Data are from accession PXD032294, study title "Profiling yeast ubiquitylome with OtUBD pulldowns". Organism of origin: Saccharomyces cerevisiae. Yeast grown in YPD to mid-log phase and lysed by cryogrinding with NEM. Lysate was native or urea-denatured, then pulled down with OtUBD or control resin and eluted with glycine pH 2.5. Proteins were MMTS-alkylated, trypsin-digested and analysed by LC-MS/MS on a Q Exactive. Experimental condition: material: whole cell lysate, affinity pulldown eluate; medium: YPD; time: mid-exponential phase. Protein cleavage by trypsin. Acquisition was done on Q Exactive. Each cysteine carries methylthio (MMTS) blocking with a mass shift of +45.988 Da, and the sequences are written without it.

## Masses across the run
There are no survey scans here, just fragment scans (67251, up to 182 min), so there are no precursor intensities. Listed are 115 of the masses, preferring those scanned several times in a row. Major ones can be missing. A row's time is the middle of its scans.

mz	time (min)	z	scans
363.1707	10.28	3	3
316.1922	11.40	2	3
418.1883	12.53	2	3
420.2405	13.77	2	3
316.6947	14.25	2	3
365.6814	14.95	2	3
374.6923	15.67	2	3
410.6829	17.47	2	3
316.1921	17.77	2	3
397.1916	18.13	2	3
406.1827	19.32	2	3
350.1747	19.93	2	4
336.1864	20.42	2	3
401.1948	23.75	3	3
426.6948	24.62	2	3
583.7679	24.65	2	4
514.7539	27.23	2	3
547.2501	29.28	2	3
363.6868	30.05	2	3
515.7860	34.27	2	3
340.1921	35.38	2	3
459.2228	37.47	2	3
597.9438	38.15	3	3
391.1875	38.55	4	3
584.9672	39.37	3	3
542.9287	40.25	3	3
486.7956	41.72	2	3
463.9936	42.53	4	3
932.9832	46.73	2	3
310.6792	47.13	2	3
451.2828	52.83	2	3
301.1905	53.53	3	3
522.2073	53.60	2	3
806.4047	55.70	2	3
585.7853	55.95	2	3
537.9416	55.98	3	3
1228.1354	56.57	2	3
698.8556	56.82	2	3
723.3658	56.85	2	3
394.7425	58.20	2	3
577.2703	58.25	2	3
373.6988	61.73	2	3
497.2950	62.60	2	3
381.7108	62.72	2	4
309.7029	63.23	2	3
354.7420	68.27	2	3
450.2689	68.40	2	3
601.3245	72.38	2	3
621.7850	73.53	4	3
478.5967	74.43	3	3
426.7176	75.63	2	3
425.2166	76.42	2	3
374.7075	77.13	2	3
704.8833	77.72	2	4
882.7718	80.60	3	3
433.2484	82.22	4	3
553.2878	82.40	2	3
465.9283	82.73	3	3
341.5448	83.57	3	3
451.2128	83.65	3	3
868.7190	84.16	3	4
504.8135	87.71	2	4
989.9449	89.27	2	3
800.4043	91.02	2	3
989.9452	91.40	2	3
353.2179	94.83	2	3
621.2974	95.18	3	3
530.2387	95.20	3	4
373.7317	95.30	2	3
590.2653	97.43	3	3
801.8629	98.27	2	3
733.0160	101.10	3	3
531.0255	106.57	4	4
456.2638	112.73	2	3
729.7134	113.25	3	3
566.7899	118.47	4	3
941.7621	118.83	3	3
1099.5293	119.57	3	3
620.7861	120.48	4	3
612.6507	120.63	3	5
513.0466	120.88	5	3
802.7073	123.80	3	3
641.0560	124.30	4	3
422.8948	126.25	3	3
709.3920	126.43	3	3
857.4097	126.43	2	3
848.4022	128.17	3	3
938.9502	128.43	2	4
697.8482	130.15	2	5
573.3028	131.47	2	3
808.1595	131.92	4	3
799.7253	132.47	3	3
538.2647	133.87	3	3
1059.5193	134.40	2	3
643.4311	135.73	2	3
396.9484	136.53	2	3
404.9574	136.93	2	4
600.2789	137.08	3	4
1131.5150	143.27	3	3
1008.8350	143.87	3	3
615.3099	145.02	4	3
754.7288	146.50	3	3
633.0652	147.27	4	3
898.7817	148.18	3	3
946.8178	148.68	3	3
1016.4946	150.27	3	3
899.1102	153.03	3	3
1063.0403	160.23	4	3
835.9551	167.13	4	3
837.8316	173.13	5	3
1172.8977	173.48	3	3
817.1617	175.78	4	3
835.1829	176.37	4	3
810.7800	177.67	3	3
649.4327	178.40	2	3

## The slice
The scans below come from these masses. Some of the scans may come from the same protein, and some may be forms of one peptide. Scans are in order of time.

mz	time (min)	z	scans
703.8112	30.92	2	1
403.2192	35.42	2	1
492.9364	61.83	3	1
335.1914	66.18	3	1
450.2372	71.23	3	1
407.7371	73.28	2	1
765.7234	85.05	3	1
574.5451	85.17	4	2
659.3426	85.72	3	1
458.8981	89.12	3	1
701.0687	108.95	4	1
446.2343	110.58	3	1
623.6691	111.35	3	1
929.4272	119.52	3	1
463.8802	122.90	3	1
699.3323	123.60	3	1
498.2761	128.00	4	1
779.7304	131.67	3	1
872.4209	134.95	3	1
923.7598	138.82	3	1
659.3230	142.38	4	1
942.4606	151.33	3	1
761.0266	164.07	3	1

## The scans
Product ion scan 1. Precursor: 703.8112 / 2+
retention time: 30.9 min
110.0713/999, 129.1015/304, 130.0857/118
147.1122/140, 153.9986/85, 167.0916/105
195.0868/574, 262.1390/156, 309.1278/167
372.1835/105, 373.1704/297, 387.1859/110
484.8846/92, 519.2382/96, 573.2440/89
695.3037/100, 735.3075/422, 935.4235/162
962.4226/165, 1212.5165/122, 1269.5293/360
Rank 1: HGNYTVSEEQDK (0.99)
From: Manganese transporter SMF1 (SMF1, P38925)
Matched peaks: H immonium at 110.0713 | b(2) at 195.0868 | y(6) at 735.3075 | y(11) at 1269.5293 | y(1)-H2O at 129.1015 | y(3)-NH3 at 373.1704 | b(3) at 309.1278 | y(8) at 935.4235 | y(2) at 262.1390 | y(1) at 147.1122 | y(10) at 1212.5165 | y(1)-NH3 at 130.0857 | y(3)-H2O at 372.1835 | a(2) at 167.0916 | parent-NH3 2+ at 695.3037 | y(4) at 519.2382 | b(5) at 573.2440

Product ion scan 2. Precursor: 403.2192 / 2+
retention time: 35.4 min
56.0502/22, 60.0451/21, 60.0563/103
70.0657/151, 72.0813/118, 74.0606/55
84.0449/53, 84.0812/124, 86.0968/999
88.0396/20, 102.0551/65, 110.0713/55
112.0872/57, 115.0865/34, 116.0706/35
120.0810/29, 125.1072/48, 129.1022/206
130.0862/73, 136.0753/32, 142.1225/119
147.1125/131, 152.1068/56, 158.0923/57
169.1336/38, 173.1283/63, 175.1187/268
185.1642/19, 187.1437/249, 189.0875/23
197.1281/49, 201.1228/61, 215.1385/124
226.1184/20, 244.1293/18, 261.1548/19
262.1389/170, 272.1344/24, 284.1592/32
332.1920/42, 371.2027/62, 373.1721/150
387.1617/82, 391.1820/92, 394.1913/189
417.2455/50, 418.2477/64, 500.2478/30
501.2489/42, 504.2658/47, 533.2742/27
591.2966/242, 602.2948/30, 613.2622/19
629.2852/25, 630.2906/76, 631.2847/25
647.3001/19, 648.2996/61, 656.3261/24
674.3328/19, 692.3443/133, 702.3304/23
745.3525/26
Rank 1: LTSIEDK (0.99)
From: Synaptobrevin homolog 2 (SNC2, P33328) (or a close relative)
Matched peaks: L/I immonium at 86.0968 | a(2) at 187.1437 | y(5) at 591.2966 | y(1)-H2O at 129.1022 | y(2) at 262.1389 | y(3)-H2O at 373.1721 | y(6) at 692.3443 | y(1) at 147.1125 | b(2) at 215.1385 | K-NH3 immonium at 84.0812 | y(3) at 391.1820 | y(1)-NH3 at 130.0862 | E immonium at 102.0551 | internal SI-CO at 173.1283 | internal SI at 201.1228 | T immonium at 74.0606 | E-H2O immonium at 84.0449 | b(2)-H2O at 197.1281 | y(4) at 504.2658 | b(3)-H2O at 284.1592 | internal TS at 189.0875 | S immonium at 60.0451 | D immonium at 88.0396 | y(6)-H2O at 674.3328 | y(2)-H2O at 244.1293

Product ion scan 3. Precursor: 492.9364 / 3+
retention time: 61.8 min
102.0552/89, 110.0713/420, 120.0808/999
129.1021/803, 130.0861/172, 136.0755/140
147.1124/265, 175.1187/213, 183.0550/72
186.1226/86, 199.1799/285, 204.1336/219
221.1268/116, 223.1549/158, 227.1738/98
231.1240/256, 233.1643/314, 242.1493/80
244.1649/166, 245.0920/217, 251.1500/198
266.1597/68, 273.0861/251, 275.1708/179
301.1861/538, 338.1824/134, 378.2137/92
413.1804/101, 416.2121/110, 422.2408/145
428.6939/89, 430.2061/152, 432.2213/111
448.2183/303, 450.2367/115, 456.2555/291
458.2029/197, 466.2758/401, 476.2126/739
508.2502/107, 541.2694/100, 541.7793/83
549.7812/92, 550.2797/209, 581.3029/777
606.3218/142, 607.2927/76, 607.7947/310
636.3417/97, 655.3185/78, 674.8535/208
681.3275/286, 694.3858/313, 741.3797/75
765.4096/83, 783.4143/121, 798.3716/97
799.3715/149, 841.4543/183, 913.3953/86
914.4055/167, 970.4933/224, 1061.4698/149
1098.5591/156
Rank 1: KHLQEFIDKYR (0.99)
From: Protein GCN20 (GCN20, P43535)
Matched peaks: F immonium at 120.0808 | y(4) at 581.3029 | H immonium at 110.0713 | y(3) at 466.2758 | y(5) at 694.3858 | y(7) at 970.4933 | y(1) at 175.1187 | y(10) 2+ at 674.8535 | y(6) at 841.4543 | y(8) at 1098.5591 | y(9) 2+ at 606.3218 | Y immonium at 136.0755 | y(2) at 338.1824 | b(6) at 783.4143 | y(10) 3+ at 450.2367 | internal HLQE at 508.2502 | y(8)-NH3 2+ at 541.2694 | b(5) at 636.3417 | y(8) 2+ at 549.7812 | E immonium at 102.0552 | b(6)-H2O at 765.4096 | b(2) at 266.1597

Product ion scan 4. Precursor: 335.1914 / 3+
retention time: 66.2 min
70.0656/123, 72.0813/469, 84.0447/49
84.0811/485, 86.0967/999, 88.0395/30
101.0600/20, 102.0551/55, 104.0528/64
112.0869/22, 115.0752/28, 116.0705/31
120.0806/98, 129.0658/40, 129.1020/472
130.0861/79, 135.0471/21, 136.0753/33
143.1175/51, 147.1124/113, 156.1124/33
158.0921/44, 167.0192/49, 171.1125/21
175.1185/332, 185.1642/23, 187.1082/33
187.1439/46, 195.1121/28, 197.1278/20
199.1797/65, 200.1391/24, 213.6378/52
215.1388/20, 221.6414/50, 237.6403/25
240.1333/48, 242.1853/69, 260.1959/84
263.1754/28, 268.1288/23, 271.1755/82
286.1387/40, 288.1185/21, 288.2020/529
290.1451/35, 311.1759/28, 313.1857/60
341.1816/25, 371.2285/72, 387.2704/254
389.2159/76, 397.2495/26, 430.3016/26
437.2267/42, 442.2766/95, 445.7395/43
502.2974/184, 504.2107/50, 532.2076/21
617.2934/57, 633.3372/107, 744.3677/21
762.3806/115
Rank 1: LKEMDVLR (0.99)
From: Protein GCN20 (GCN20, P43535)
Matched peaks: L/I immonium at 86.0967 | y(2) at 288.2020 | K-NH3 immonium at 84.0811 | V immonium at 72.0813 | y(1) at 175.1185 | y(3) at 387.2704 | y(4) at 502.2974 | y(6) at 762.3806 | y(5) at 633.3372 | y(2)-NH3 at 271.1755 | b(3) at 371.2285 | b(2) at 242.1853 | M immonium at 104.0528 | b(5) at 617.2934 | E immonium at 102.0551 | internal KEMD at 504.2107 | E-H2O immonium at 84.0447 | y(1)-NH3 at 158.0921 | y(7) 2+ at 445.7395 | y(7)-NH3 2+ at 437.2267 | D immonium at 88.0395 | R-NH3 immonium at 112.0869 | y(6)-H2O at 744.3677

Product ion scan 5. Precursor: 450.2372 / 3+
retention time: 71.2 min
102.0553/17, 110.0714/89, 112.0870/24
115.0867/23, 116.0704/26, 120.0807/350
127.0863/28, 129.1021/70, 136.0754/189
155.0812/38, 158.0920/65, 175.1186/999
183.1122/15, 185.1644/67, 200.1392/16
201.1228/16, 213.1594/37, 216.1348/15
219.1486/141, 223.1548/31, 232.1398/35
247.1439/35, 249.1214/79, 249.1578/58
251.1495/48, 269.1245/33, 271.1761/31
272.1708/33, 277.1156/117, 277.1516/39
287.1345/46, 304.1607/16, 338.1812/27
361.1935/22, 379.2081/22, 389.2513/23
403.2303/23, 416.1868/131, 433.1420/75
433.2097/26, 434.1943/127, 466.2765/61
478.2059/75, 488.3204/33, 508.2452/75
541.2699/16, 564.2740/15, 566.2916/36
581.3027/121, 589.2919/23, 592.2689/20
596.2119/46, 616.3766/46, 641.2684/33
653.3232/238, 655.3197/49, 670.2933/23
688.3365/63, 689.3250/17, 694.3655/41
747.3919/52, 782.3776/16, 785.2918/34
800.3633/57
Relative to scan 3, the neutral mass is about 128.10 Da lighter. Recurring here: that scan's y(1), y(2), y(3) and y(4). Shifted by that mass: that scan's b(5) to 508.2452 (b(4) here), b(6) to 655.3197 (b(5) here).
Rank 1: HLQEFIDKYR (0.99)
From: Protein GCN20 (GCN20, P43535)
Matched peaks: y(1) at 175.1186 | F immonium at 120.0807 | Y immonium at 136.0754 | y(4) at 581.3027 | internal EF at 277.1156 | H immonium at 110.0714 | internal EF-CO at 249.1214 | b(4) at 508.2452 | y(1)-NH3 at 158.0920 | y(3) at 466.2765 | b(5) at 655.3197 | b(2) at 251.1495 | a(2) at 223.1548 | y(2) at 338.1812 | b(7)-H2O 2+ at 433.2097 | R-NH3 immonium at 112.0870 | b(3)-H2O at 361.1935 | b(3) at 379.2081 | E immonium at 102.0553 | y(8)-NH3 2+ at 541.2699 | y(4)-NH3 at 564.2740

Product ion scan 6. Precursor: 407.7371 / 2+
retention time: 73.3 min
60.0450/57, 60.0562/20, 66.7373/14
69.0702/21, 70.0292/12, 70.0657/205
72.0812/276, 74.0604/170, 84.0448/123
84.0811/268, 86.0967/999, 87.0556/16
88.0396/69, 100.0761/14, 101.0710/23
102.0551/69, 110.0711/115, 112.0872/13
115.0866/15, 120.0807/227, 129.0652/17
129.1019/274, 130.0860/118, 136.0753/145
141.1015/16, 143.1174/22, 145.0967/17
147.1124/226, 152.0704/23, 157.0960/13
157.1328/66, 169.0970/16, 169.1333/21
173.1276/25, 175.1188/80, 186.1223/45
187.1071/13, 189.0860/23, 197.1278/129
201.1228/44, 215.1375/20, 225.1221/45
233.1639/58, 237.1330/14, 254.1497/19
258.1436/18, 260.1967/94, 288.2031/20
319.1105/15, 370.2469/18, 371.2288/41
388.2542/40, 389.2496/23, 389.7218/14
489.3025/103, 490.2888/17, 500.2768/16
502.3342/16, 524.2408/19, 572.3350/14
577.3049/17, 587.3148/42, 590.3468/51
Rank 1: [-17.0265]-QLTTQLK (0.99)
From: Protein GCN20 (GCN20, P43535)
Matched peaks: L/I immonium at 86.0967 | y(1)-H2O at 129.1019 | K-NH3 immonium at 84.0811 | y(1) at 147.1124 | T immonium at 74.0604 | a(2) at 197.1278 | a(1) at 84.0448 | y(1)-NH3 at 130.0860 | y(4) at 489.3025 | y(2) at 260.1967 | y(5) at 590.3468 | b(2) at 225.1221 | y(3)-NH3 at 371.2288 | y(3) at 388.2542 | Q immonium at 101.0710 | internal LT at 215.1375 | y(3)-H2O at 370.2469 | y(5)-H2O at 572.3350

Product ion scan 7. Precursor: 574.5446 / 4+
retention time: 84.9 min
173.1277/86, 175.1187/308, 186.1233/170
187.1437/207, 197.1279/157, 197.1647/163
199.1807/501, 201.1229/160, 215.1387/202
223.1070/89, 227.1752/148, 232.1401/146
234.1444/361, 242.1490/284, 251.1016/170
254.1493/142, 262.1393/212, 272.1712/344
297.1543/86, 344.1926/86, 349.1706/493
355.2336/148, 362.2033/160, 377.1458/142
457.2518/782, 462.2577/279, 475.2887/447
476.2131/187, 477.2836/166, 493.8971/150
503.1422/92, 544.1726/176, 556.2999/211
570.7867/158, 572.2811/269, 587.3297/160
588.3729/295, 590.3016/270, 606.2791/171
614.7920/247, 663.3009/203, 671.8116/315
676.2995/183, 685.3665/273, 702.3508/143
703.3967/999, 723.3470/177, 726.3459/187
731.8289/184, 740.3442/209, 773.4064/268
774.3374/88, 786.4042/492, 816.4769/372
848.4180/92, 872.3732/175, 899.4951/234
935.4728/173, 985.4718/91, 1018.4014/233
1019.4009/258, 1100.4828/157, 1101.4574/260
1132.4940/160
Rank 1: KLDNEREDLDNHLIQISDK (0.90)
From: Protein GCN20 (GCN20, P43535)
Matched peaks: y(6) at 703.3967 | y(3) at 349.1706 | y(7) at 816.4769 | b(11) 2+ at 671.8116 | y(4) at 462.2577 | b(10) 2+ at 614.7920 | y(2) at 262.1393 | b(12) 2+ at 740.3442 | b(11)-NH3 2+ at 663.3009 | b(12)-NH3 2+ at 731.8289 | b(10)-NH3 2+ at 606.2791 | b(12) 3+ at 493.8971 | internal LIQ at 355.2336

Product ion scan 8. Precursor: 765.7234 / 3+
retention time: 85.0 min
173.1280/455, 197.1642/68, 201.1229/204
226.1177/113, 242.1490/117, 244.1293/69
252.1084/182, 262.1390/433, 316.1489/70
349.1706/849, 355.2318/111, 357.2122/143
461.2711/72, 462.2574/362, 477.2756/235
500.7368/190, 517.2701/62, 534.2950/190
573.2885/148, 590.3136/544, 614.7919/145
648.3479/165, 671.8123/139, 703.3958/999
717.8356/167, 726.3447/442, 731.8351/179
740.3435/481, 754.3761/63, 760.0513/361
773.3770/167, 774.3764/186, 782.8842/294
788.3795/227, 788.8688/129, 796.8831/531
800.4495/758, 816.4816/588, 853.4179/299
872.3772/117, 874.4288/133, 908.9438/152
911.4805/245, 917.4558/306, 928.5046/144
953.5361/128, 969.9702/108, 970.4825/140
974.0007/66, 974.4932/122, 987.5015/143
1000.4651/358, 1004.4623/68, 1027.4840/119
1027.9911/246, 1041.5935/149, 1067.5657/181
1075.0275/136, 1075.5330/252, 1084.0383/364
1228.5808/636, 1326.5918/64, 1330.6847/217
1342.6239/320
Same neutral mass as scan 7, in a different charge state and at about the same time. Recurring here: that scan's b(10) 2+, b(11) 2+, b(12) 2+, y(2), y(3), y(4), y(6) and y(7).
Rank 1: KLDNEREDLDNHLIQISDK (0.99)
From: Protein GCN20 (GCN20, P43535)
Matched peaks: y(6) at 703.3958 | y(3) at 349.1706 | b(10) at 1228.5808 | y(7) at 816.4816 | y(5) at 590.3136 | b(13) 2+ at 796.8831 | b(12) 2+ at 740.3435 | internal IS-CO at 173.1280 | y(2) at 262.1390 | y(18) 2+ at 1084.0383 | y(4) at 462.2574 | parent-NH3 3+ at 760.0513 | b(8) at 1000.4651 | b(11) at 1342.6239 | b(15) 2+ at 917.4558 | b(14) 2+ at 853.4179 | b(18) 2+ 13C at 1075.5330 | y(17) 2+ 13C at 1027.9911 | y(8) 2+ at 477.2756 | b(13)-NH3 2+ at 788.3795 | internal IS at 201.1229 | b(8) 2+ at 500.7368 | y(9) 2+ at 534.2950 | internal NH at 252.1084 | b(12)-NH3 2+ at 731.8351 | y(11) 2+ at 648.3479 | b(15)-NH3 2+ at 908.9438 | y(5)-NH3 at 573.2885 | b(10) 2+ at 614.7919 | b(3) at 357.2122 | b(11) 2+ at 671.8123 | b(18) 2+ at 1075.0275 | y(8) at 953.5361 | y(17) 2+ at 1027.4840 | internal IQ at 242.1490 | internal LIQ at 355.2318 | y(16) 2+ at 969.9702 | internal ISD at 316.1489 | y(2)-H2O at 244.1293 | b(16) 2+ at 974.0007

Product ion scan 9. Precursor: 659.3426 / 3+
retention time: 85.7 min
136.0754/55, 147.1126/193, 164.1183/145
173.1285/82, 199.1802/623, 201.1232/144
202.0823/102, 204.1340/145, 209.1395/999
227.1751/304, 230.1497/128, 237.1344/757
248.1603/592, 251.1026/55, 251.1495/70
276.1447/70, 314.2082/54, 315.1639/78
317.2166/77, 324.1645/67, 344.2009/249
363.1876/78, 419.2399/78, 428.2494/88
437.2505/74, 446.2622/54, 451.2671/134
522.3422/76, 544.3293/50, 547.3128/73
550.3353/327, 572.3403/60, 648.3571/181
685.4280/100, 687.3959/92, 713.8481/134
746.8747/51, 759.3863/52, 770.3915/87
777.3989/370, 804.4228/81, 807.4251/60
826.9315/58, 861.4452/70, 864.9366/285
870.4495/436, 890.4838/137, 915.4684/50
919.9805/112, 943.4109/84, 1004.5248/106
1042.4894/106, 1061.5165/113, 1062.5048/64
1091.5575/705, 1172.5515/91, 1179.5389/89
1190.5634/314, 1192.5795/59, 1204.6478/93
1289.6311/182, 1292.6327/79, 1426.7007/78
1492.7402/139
Rank 1: HVSILHVEQELRGDDTK (0.99)
From: Protein GCN20 (GCN20, P43535)
Matched peaks: a(2) at 209.1395 | b(2) at 237.1344 | internal IL-CO at 199.1802 | y(2) at 248.1603 | y(15) 2+ at 870.4495 | b(5) at 550.3353 | y(10) at 1190.5634 | internal IL at 227.1751 | b(15) 2+ at 864.9366 | b(6) 2+ at 344.2009 | y(1) at 147.1126 | y(11) at 1289.6311 | internal SI at 201.1232 | y(12) 2+ at 713.8481 | internal SILH at 451.2671 | y(2)-H2O at 230.1497 | y(9) at 1061.5165 | y(16) 2+ at 919.9805 | b(6) at 687.3959 | y(10)-H2O at 1172.5515 | y(13) 2+ at 770.3915 | internal SI-CO at 173.1285 | y(7) at 804.4228 | b(4)-H2O at 419.2399 | y(12) at 1426.7007 | y(3) at 363.1876 | a(5) at 522.3422 | b(4) at 437.2505 | y(15)-H2O 2+ at 861.4452 | internal LH at 251.1495 | b(3) at 324.1645 | b(14) 2+ at 807.4251 | y(14) 2+ at 826.9315 | internal SIL at 314.2082 | b(16) 2+ at 915.4684

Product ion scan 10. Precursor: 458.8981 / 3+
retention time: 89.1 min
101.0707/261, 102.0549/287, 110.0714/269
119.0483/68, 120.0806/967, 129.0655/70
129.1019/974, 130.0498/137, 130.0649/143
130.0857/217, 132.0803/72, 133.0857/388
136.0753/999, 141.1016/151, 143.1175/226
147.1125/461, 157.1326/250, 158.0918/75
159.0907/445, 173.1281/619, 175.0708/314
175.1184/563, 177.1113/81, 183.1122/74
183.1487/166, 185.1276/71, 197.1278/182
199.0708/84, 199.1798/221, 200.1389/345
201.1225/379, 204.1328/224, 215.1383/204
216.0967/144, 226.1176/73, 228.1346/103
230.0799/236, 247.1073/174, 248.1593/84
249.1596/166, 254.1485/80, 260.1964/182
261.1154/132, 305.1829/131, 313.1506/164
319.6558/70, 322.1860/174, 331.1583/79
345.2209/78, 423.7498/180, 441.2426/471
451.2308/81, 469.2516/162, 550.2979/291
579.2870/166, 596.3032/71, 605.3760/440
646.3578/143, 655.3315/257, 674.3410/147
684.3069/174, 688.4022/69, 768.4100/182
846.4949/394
Rank 1: DSQYLLWHQGK (0.99)
From: Guanine nucleotide exchange factor subunit RIC1 (RIC1, P40395)
Matched peaks: Y immonium at 136.0753 | y(1)-H2O at 129.1019 | y(1) at 147.1125 | W immonium at 159.0907 | a(2) at 175.0708 | H immonium at 110.0714 | Q immonium at 101.0707 | y(5) at 655.3315 | y(2) at 204.1328 | y(1)-NH3 at 130.0857 | y(6) at 768.4100 | y(4) at 469.2516 | y(5)-NH3 2+ at 319.6558

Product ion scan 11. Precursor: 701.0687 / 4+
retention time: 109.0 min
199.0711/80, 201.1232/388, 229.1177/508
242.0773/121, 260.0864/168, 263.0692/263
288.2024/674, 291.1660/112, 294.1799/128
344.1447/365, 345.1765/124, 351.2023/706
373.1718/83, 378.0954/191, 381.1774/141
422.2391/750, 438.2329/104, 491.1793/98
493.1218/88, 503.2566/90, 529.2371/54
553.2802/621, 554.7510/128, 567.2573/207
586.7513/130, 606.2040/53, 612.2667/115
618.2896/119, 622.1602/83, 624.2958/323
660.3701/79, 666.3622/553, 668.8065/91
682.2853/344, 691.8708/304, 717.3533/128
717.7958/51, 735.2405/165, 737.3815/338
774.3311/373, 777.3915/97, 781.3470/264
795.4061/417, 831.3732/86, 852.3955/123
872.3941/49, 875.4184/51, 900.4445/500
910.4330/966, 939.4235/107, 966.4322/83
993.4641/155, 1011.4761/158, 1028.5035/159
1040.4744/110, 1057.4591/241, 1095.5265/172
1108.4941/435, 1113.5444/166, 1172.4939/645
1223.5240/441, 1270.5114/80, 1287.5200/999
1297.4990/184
Rank 1: IGYFTQHHVDSM[+15.9949]DLTTSAVDWM[+15.9949]SK (0.90)
From: Protein GCN20 (GCN20, P43535)
Matched peaks: b(13) 2+ at 774.3311 | y(5) at 682.2853 | y(6) at 781.3470 | y(4) at 567.2573 | y(3) at 381.1774 | y(6)-CH4SO at 717.3533 | y(7) at 852.3955 | y(5)-CH4SO at 618.2896 | y(9) at 1040.4744 | y(8) at 939.4235 | y(4)-CH4SO at 503.2566 | b(17)-H2O 2+ at 966.4322 | y(8)-CH4SO at 875.4184 | b(15)-H2O 2+ at 872.3941

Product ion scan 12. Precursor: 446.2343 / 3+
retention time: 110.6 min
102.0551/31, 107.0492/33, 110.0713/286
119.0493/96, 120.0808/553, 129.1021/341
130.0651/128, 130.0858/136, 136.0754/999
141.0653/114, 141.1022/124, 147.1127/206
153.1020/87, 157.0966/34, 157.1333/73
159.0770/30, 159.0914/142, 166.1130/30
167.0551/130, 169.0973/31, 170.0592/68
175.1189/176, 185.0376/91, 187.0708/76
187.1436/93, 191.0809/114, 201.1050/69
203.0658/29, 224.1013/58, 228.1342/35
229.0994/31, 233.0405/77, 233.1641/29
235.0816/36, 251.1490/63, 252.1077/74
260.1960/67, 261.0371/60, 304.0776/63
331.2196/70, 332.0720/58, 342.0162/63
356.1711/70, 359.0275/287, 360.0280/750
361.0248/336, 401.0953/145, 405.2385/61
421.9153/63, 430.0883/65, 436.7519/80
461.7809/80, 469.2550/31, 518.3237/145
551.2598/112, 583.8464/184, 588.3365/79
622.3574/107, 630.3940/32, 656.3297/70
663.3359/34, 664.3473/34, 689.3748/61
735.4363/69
Rank 1: YWNHLFTNLK isolated at M+1 (0.80); alternatively something unlisted (0.20)
From: Guanine nucleotide exchange factor subunit RIC1 (RIC1, P40395), if the peptide is right
Matched peaks: Y immonium at 136.0754 | F immonium at 120.0808 | y(1)-H2O at 129.1021 | H immonium at 110.0713 | y(1) at 147.1127 | W immonium at 159.0914 | y(1)-NH3 at 130.0858 | y(5) at 622.3574 | y(7) 2+ at 436.7519 | y(6) at 735.4363 | y(2) at 260.1960

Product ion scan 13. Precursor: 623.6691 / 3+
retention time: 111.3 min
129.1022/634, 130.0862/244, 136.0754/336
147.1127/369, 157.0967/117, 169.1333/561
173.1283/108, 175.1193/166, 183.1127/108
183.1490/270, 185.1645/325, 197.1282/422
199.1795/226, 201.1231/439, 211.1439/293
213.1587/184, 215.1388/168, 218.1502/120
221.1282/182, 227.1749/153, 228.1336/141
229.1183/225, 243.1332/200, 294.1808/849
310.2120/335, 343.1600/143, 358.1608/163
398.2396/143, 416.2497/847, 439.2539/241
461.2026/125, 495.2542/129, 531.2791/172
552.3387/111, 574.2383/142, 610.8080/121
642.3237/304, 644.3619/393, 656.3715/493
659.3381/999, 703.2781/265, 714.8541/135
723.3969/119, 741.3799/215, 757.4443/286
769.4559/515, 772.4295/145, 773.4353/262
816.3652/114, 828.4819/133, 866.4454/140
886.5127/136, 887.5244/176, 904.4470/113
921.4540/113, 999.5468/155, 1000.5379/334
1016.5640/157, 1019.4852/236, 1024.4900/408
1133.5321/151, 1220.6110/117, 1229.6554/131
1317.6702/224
Rank 1: LPVLEPPEQDKTIDFK (0.90)
From: Protein GCN20 (GCN20, P43535)
Matched peaks: y(11) 2+ at 659.3381 | y(2) at 294.1808 | y(1)-H2O at 129.1022 | y(1) at 147.1127 | b(3) at 310.2120 | b(2) at 211.1439 | a(2) at 183.1490 | y(1)-NH3 at 130.0862 | internal PVLE at 439.2539 | y(11) at 1317.6702 | y(12)-H2O 2+ at 714.8541 | y(10) 2+ at 610.8080 | y(10) at 1220.6110 | b(5) at 552.3387

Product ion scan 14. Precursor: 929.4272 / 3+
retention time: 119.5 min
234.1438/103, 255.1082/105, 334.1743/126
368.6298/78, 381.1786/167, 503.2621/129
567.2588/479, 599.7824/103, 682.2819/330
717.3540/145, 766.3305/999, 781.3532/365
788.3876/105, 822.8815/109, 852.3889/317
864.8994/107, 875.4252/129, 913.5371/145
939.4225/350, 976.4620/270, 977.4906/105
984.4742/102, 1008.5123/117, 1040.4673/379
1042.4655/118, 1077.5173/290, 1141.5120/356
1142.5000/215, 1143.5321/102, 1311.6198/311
Rank 1: IGYFTQHHVDSMDLTTSAVDWM[+15.9949]SK isolated at M+1 (0.95)
From: Protein GCN20 (GCN20, P43535)
Matched peaks: b(13) 2+ at 766.3305 | y(4) at 567.2588 | y(9) at 1040.4673 | y(6) at 781.3532 | y(10) at 1141.5120 | y(8) at 939.4225 | y(5) at 682.2819 | y(7) at 852.3889 | y(10)-CH4SO at 1077.5173 | y(3) at 381.1786 | y(6)-CH4SO at 717.3540 | y(8)-CH4SO at 875.4252 | y(4)-CH4SO at 503.2621 | b(3) at 334.1743 | b(14) 2+ at 822.8815 | y(7)-CH4SO at 788.3876 | b(10) 2+ at 599.7824 | y(2) at 234.1438 | b(8) at 984.4742

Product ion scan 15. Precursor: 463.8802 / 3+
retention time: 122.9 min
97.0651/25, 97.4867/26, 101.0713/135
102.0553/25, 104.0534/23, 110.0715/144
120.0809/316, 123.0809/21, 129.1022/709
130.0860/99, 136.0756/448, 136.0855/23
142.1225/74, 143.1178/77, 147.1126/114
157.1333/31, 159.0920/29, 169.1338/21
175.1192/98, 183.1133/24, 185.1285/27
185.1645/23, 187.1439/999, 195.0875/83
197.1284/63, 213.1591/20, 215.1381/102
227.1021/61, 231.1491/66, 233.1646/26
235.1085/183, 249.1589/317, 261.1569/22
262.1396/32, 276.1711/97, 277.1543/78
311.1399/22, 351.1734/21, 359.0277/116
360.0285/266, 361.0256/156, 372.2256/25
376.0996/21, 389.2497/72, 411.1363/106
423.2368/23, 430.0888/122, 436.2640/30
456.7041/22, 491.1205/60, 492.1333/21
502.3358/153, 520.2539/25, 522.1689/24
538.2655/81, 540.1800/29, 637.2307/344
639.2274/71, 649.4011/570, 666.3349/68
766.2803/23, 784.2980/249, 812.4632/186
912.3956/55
Rank 1: TIDFKFPECDK isolated at M+1 (0.99)
From: Protein GCN20 (GCN20, P43535)
Matched peaks: a(2) at 187.1439 | y(1)-H2O at 129.1022 | y(5) at 637.2307 | F immonium at 120.0809 | y(6) at 784.2980 | y(1) at 147.1126 | y(3) at 411.1363 | b(2) at 215.1381 | y(1)-NH3 at 130.0860 | internal DFKF at 538.2655 | b(2)-H2O at 197.1284 | y(7) at 912.3956 | y(2) at 262.1396 | y(4) at 540.1800 | E immonium at 102.0553 | y(4)-H2O at 522.1689 | internal FKF at 423.2368 | y(7) 2+ at 456.7041 | internal PEC at 376.0996

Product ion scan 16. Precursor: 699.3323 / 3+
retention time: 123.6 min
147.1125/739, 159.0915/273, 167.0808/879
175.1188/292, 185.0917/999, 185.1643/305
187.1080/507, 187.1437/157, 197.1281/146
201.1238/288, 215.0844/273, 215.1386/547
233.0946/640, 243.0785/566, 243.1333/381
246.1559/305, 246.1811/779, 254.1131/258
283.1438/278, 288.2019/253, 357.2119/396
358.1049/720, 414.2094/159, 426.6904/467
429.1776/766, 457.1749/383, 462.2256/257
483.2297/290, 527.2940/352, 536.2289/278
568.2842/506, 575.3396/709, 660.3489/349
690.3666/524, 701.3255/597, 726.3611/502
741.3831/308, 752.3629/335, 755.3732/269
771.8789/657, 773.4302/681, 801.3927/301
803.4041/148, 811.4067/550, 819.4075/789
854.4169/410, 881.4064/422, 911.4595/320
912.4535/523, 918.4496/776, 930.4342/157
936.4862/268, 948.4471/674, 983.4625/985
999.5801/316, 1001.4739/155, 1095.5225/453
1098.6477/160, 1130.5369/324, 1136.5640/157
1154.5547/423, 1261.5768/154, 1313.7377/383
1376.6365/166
Rank 1: EMDVLRQEFEEDSLEVK (0.99)
From: Protein GCN20 (GCN20, P43535)
Matched peaks: b(8)-H2O at 983.4625 | y(7) at 819.4075 | y(2) at 246.1811 | y(15) 2+ at 918.4496 | y(1) at 147.1125 | b(3)-H2O at 358.1049 | y(5) at 575.3396 | y(8) at 948.4471 | a(2) at 233.0946 | b(2)-H2O at 243.0785 | y(13) 2+ at 811.4067 | internal LE-CO at 215.1386 | y(6) at 690.3666 | b(6)-H2O at 726.3611 | y(9) at 1095.5225 | b(7)-H2O at 854.4169 | y(3)-H2O at 357.2119 | b(4)-H2O at 457.1749 | internal LE at 243.1333 | internal LRQE at 527.2940 | b(9)-H2O at 1130.5369 | y(7)-H2O at 801.3927 | internal SL at 201.1238 | internal RQE at 414.2094 | y(8)-H2O at 930.4342 | b(8) at 1001.4739

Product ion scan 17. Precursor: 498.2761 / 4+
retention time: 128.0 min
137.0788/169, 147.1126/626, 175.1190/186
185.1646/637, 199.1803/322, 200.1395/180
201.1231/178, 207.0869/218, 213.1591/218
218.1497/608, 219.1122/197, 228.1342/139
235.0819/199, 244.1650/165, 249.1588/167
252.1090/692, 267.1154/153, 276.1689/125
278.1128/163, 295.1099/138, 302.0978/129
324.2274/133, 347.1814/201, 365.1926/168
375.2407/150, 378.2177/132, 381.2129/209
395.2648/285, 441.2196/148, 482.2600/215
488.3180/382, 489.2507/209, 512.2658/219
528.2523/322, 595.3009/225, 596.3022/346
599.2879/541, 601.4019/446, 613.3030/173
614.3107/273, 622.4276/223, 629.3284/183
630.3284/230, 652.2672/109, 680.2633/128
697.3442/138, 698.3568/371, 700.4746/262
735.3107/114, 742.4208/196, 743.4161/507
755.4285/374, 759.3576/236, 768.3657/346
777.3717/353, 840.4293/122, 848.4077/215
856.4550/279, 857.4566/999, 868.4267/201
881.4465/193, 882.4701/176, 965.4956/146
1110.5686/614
Rank 1: VLIYNFKPMALVASHER isolated at M+2 (0.98)
From: Guanine nucleotide exchange factor subunit RIC1 (RIC1, P40395)
Matched peaks: a(2) at 185.1646 | y(10) at 1110.5686 | y(5) at 599.2879 | y(6) at 698.3568 | y(4) at 528.2523 | b(2) at 213.1591 | y(1) at 175.1190 | y(8) at 882.4701 | y(3) at 441.2196

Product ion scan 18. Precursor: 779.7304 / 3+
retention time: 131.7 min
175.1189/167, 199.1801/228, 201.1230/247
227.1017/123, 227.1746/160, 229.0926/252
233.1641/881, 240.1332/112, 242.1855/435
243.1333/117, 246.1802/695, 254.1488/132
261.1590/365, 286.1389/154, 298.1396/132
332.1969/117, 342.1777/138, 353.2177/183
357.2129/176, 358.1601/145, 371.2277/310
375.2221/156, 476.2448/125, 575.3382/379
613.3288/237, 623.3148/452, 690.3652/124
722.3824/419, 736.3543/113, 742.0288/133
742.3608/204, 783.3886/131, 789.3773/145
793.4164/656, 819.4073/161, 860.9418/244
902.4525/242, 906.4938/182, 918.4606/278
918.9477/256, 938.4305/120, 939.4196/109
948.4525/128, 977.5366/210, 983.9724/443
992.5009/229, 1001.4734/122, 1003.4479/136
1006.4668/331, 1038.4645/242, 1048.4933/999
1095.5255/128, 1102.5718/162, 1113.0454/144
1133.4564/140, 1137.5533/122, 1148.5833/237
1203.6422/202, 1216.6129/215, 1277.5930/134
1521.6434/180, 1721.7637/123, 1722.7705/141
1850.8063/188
Relative to scan 16, the neutral mass is about 241.19 Da heavier. Recurring here: scan 16's y(2), y(5), y(6), y(7), y(8), y(9) and y(15) 2+.
Rank 1: LKEMDVLRQEFEEDSLEVK (0.90)
From: Protein GCN20 (GCN20, P43535)
Matched peaks: y(17) 2+ at 1048.4933 | y(2) at 246.1802 | y(16) 2+ at 983.9724 | b(2) at 242.1855 | y(5) at 575.3382 | b(3) at 371.2277 | y(15) 2+ at 918.4606 | y(14) 2+ at 860.9418 | y(18) 3+ 13C at 742.3608 | b(3)-H2O at 353.2177 | y(3)-H2O at 357.2129 | y(7) at 819.4073 | y(3) at 375.2221 | y(18) 3+ at 742.0288 | y(8) at 948.4525 | y(9) at 1095.5255 | y(6) at 690.3652

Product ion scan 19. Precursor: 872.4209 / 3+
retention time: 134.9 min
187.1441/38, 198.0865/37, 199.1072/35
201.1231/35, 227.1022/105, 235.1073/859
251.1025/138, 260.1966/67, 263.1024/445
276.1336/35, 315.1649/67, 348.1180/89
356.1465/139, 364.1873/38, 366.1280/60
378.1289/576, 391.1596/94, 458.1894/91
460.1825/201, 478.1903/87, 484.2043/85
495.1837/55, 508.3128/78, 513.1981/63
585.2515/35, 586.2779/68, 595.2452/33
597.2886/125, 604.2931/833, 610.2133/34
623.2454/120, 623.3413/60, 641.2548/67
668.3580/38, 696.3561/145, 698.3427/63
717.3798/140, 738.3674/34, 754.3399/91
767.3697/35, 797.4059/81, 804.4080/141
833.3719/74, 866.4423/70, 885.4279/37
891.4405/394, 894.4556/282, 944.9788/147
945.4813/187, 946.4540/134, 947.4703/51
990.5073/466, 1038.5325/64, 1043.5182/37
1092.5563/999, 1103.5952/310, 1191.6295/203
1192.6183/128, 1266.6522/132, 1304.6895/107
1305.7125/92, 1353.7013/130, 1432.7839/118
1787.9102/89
Rank 1: DFDYSVTPEEGALVPEKDDTFLK (0.99)
From: Oxysterol-binding protein homolog 4 (KES1, P35844)
Matched peaks: y(9) at 1092.5563 | a(2) at 235.1073 | b(3) at 378.1289 | b(2) at 263.1024 | y(16) 2+ at 894.4556 | y(10) at 1191.6295 | y(17) 2+ 13C at 945.4813 | y(17) 2+ at 944.9788 | internal PEE at 356.1465 | internal YS at 251.1025 | internal PEEGAL at 597.2886 | internal PE at 227.1022 | y(16) at 1787.9102 | internal DYS-H2O at 348.1180 | internal PEEGA at 484.2043 | y(4) at 508.3128 | y(2) at 260.1966 | internal FDYS at 513.1981 | internal DYS at 366.1280 | y(5) at 623.3413 | internal TP at 199.1072 | internal PEKDD at 585.2515 | internal VT at 201.1231 | y(6) at 738.3674 | b(5)-H2O at 610.2133

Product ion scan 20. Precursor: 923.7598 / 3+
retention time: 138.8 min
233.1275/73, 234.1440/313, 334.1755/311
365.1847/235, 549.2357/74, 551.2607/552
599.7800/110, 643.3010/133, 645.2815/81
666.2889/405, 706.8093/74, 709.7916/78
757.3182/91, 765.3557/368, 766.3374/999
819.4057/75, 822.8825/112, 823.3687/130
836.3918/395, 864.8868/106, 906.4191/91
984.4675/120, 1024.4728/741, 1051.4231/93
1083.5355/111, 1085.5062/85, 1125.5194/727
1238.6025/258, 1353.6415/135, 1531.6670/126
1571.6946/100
Rank 1: IGYFTQHHVDSMDLTTSAVDWMSK (0.99)
From: Protein GCN20 (GCN20, P43535)
Matched peaks: b(13) 2+ at 766.3374 | y(9) at 1024.4728 | y(10) at 1125.5194 | y(4) at 551.2607 | y(5) at 666.2889 | y(7) at 836.3918 | y(6) at 765.3557 | y(2) at 234.1440 | b(3) at 334.1755 | y(11) at 1238.6025 | y(3) at 365.1847 | y(12) at 1353.6415 | b(11) 2+ at 643.3010 | b(13) at 1531.6670 | b(8) at 984.4675 | b(14) 2+ at 822.8825 | b(9) at 1083.5355 | b(10) 2+ at 599.7800 | b(15)-NH3 2+ at 864.8868 | y(14) at 1571.6946 | b(13)-H2O 2+ at 757.3182

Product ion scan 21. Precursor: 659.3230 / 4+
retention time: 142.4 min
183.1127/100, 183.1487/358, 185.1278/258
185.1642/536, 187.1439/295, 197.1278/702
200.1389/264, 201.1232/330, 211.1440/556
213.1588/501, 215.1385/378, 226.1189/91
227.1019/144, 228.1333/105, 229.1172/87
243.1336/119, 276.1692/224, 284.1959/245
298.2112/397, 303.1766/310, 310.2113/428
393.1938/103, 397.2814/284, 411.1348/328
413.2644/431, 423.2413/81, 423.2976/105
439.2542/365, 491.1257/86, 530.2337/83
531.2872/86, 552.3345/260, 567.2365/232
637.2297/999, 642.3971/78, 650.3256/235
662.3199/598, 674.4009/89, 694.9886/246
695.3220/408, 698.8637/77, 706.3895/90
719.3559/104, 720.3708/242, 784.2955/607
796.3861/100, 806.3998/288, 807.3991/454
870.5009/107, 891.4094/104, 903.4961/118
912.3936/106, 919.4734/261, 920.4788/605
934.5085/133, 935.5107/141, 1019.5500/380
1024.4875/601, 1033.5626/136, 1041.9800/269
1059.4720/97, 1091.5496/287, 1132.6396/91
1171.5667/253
Compared with scan 13, the neutral mass is about 765.28 Da heavier. The peaks in common include that scan's b(2), b(3) and b(5). Shifted by that mass, divided by the ion's charge: scan 13's y(1) to 912.3936 (y(7) here), y(2) to 1059.4720 (y(8) here), y(11) 2+ to 1041.9800 (y(17) 2+ here).
Rank 1: LPVLEPPEQDKTIDFKFPECDK (0.90)
From: Protein GCN20 (GCN20, P43535)
Matched peaks: y(5) at 637.2297 | y(6) at 784.2955 | b(2) at 211.1440 | b(3) at 310.2113 | y(17) 3+ 13C at 695.3220 | internal PVLE at 439.2542 | a(2) at 183.1487 | y(3) at 411.1348 | y(17) 2+ at 1041.9800 | b(5) at 552.3345 | y(17) 3+ at 694.9886 | internal PPEQD at 567.2365 | y(7) at 912.3936 | b(4) at 423.2976 | y(8) at 1059.4720 | internal PECD at 491.1257 | y(8) 2+ at 530.2337 | internal FKF at 423.2413

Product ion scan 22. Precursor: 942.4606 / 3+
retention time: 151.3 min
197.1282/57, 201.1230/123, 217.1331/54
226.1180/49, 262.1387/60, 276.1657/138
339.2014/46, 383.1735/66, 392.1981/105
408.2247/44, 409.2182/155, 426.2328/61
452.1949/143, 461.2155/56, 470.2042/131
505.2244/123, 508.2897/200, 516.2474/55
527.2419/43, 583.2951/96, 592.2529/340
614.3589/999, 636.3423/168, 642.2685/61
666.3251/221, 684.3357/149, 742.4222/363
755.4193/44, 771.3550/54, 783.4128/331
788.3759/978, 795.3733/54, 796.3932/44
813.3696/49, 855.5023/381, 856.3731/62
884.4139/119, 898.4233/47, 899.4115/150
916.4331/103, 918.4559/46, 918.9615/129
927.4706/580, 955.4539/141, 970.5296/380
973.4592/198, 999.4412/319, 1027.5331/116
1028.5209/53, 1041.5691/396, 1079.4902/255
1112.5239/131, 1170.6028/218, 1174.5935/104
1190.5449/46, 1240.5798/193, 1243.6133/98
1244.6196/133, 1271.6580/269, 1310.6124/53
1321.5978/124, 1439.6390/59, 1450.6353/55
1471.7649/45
Rank 1: LSHAVQFPFFSIENQYQPVSNEDK isolated at M+1 (0.99)
From: Phosphatidylinositol 4,5-bisphosphate-binding protein SLM2 (SLM2, P53955)
Matched peaks: y(7) at 788.3759 | y(5) at 592.2529 | b(7) at 783.4128 | y(9) at 1079.4902 | b(5) at 508.2897 | b(6) at 636.3423 | b(4) at 409.2182 | y(15) 2+ at 899.4115 | b(11)-NH3 at 1244.6196 | y(11) at 1321.5978 | y(4) at 505.2244 | b(2) at 201.1230 | b(9) at 1027.5331 | internal FPF at 392.1981 | b(10) at 1174.5935 | y(8) at 916.4331 | b(11)-H2O at 1243.6133 | internal PVSNED at 642.2685 | y(2) at 262.1387 | y(12) at 1450.6353 | y(7)-NH3 at 771.3550 | y(8)-H2O at 898.4233 | a(7) at 755.4193 | internal PVSNE at 527.2419

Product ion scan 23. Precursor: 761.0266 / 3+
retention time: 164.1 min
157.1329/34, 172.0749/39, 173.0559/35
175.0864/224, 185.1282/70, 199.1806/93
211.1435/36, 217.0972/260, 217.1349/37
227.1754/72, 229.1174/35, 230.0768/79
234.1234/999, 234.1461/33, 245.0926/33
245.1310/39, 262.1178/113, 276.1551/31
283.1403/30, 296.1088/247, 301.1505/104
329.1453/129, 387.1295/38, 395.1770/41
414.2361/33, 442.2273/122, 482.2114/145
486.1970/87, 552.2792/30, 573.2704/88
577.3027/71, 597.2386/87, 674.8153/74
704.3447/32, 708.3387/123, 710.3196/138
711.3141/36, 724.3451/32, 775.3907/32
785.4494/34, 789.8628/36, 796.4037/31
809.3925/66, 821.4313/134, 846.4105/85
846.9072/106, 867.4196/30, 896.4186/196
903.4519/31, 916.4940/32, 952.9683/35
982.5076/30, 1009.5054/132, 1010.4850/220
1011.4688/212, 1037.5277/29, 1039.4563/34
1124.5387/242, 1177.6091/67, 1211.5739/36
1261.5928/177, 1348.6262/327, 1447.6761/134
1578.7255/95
Rank 1: NFN[+0.9840]GGVLMVSHDISVIDSVCK (0.90)
From: Protein GCN20 (GCN20, P43535)
Matched peaks: a(2) at 234.1234 | y(12) at 1348.6262 | y(2) at 296.1088 | y(10) at 1124.5387 | y(19) 2+ at 1010.4850 | y(8) at 896.4186 | y(11) at 1261.5928 | y(4) at 482.2114 | y(6) at 710.3196 | y(13) at 1447.6761 | y(9) at 1009.5054 | internal N[+0.9840]GGV at 329.1453 | b(2) at 262.1178 | y(15) 2+ 13C at 846.9072 | y(14) at 1578.7255 | y(5) at 597.2386 | y(15) 2+ at 846.4105 | internal N[+0.9840]GG at 230.0768 | y(12) 2+ at 674.8153 | y(7) at 809.3925 | y(3) at 395.1770 | internal LM at 245.1310 | internal LM-CO at 217.1349 | y(14) 2+ at 789.8628 | internal N[+0.9840]G at 173.0559 | internal DI at 229.1174 | y(18) 2+ at 952.9683 | b(2)-NH3 at 245.0926 | y(13) 2+ at 724.3451

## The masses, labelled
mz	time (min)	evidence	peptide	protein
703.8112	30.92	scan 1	HGNYTVSEEQDK	SMF1
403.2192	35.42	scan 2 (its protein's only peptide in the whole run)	LTSIEDK	SNC2 (or a close relative) (rests on one peptide)
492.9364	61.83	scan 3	KHLQEFIDKYR	GCN20
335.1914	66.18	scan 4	LKEMDVLR	GCN20
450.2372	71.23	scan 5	HLQEFIDKYR	GCN20
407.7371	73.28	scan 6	[-17.0265]-QLTTQLK	GCN20
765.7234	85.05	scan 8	KLDNEREDLDNHLIQISDK	GCN20
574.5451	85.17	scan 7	KLDNEREDLDNHLIQISDK	GCN20
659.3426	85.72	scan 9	HVSILHVEQELRGDDTK	GCN20
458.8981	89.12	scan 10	DSQYLLWHQGK	RIC1
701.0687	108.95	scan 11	IGYFTQHHVDSM[+15.9949]DLTTSAVDWM[+15.9949]SK	GCN20
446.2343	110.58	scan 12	YWNHLFTNLK isolated at M+1 (uncertain)	RIC1, if the peptide is right
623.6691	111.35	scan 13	LPVLEPPEQDKTIDFK	GCN20
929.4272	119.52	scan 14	IGYFTQHHVDSMDLTTSAVDWM[+15.9949]SK isolated at M+1	GCN20
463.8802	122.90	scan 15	TIDFKFPECDK isolated at M+1	GCN20
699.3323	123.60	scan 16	EMDVLRQEFEEDSLEVK	GCN20
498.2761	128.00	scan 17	VLIYNFKPMALVASHER isolated at M+2	RIC1
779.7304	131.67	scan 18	LKEMDVLRQEFEEDSLEVK	GCN20
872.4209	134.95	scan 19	DFDYSVTPEEGALVPEKDDTFLK	KES1
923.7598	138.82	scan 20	IGYFTQHHVDSMDLTTSAVDWMSK	GCN20
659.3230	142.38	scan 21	LPVLEPPEQDKTIDFKFPECDK	GCN20
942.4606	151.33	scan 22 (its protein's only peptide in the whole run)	LSHAVQFPFFSIENQYQPVSNEDK isolated at M+1	SLM2 (rests on one peptide)
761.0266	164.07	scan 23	NFN[+0.9840]GGVLMVSHDISVIDSVCK	GCN20

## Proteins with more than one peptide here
- Scans 3, 4, 5, 6, 7, 8, 9, 11, 13, 14, 15, 16, 18, 20, 21 and 23: 13 peptides of Protein GCN20 (GCN20, P43535). These scans cover residues 76-82, 255-271, 297-334, 476-486, 505-526, 597-620 and 695-715 of its 752 residues.
- Scans 10 and 17: 2 peptides of Guanine nucleotide exchange factor subunit RIC1 (RIC1, P40395). These scans cover residues 88-104 and 136-146 of its 1056 residues. Scan 12 may belong here too.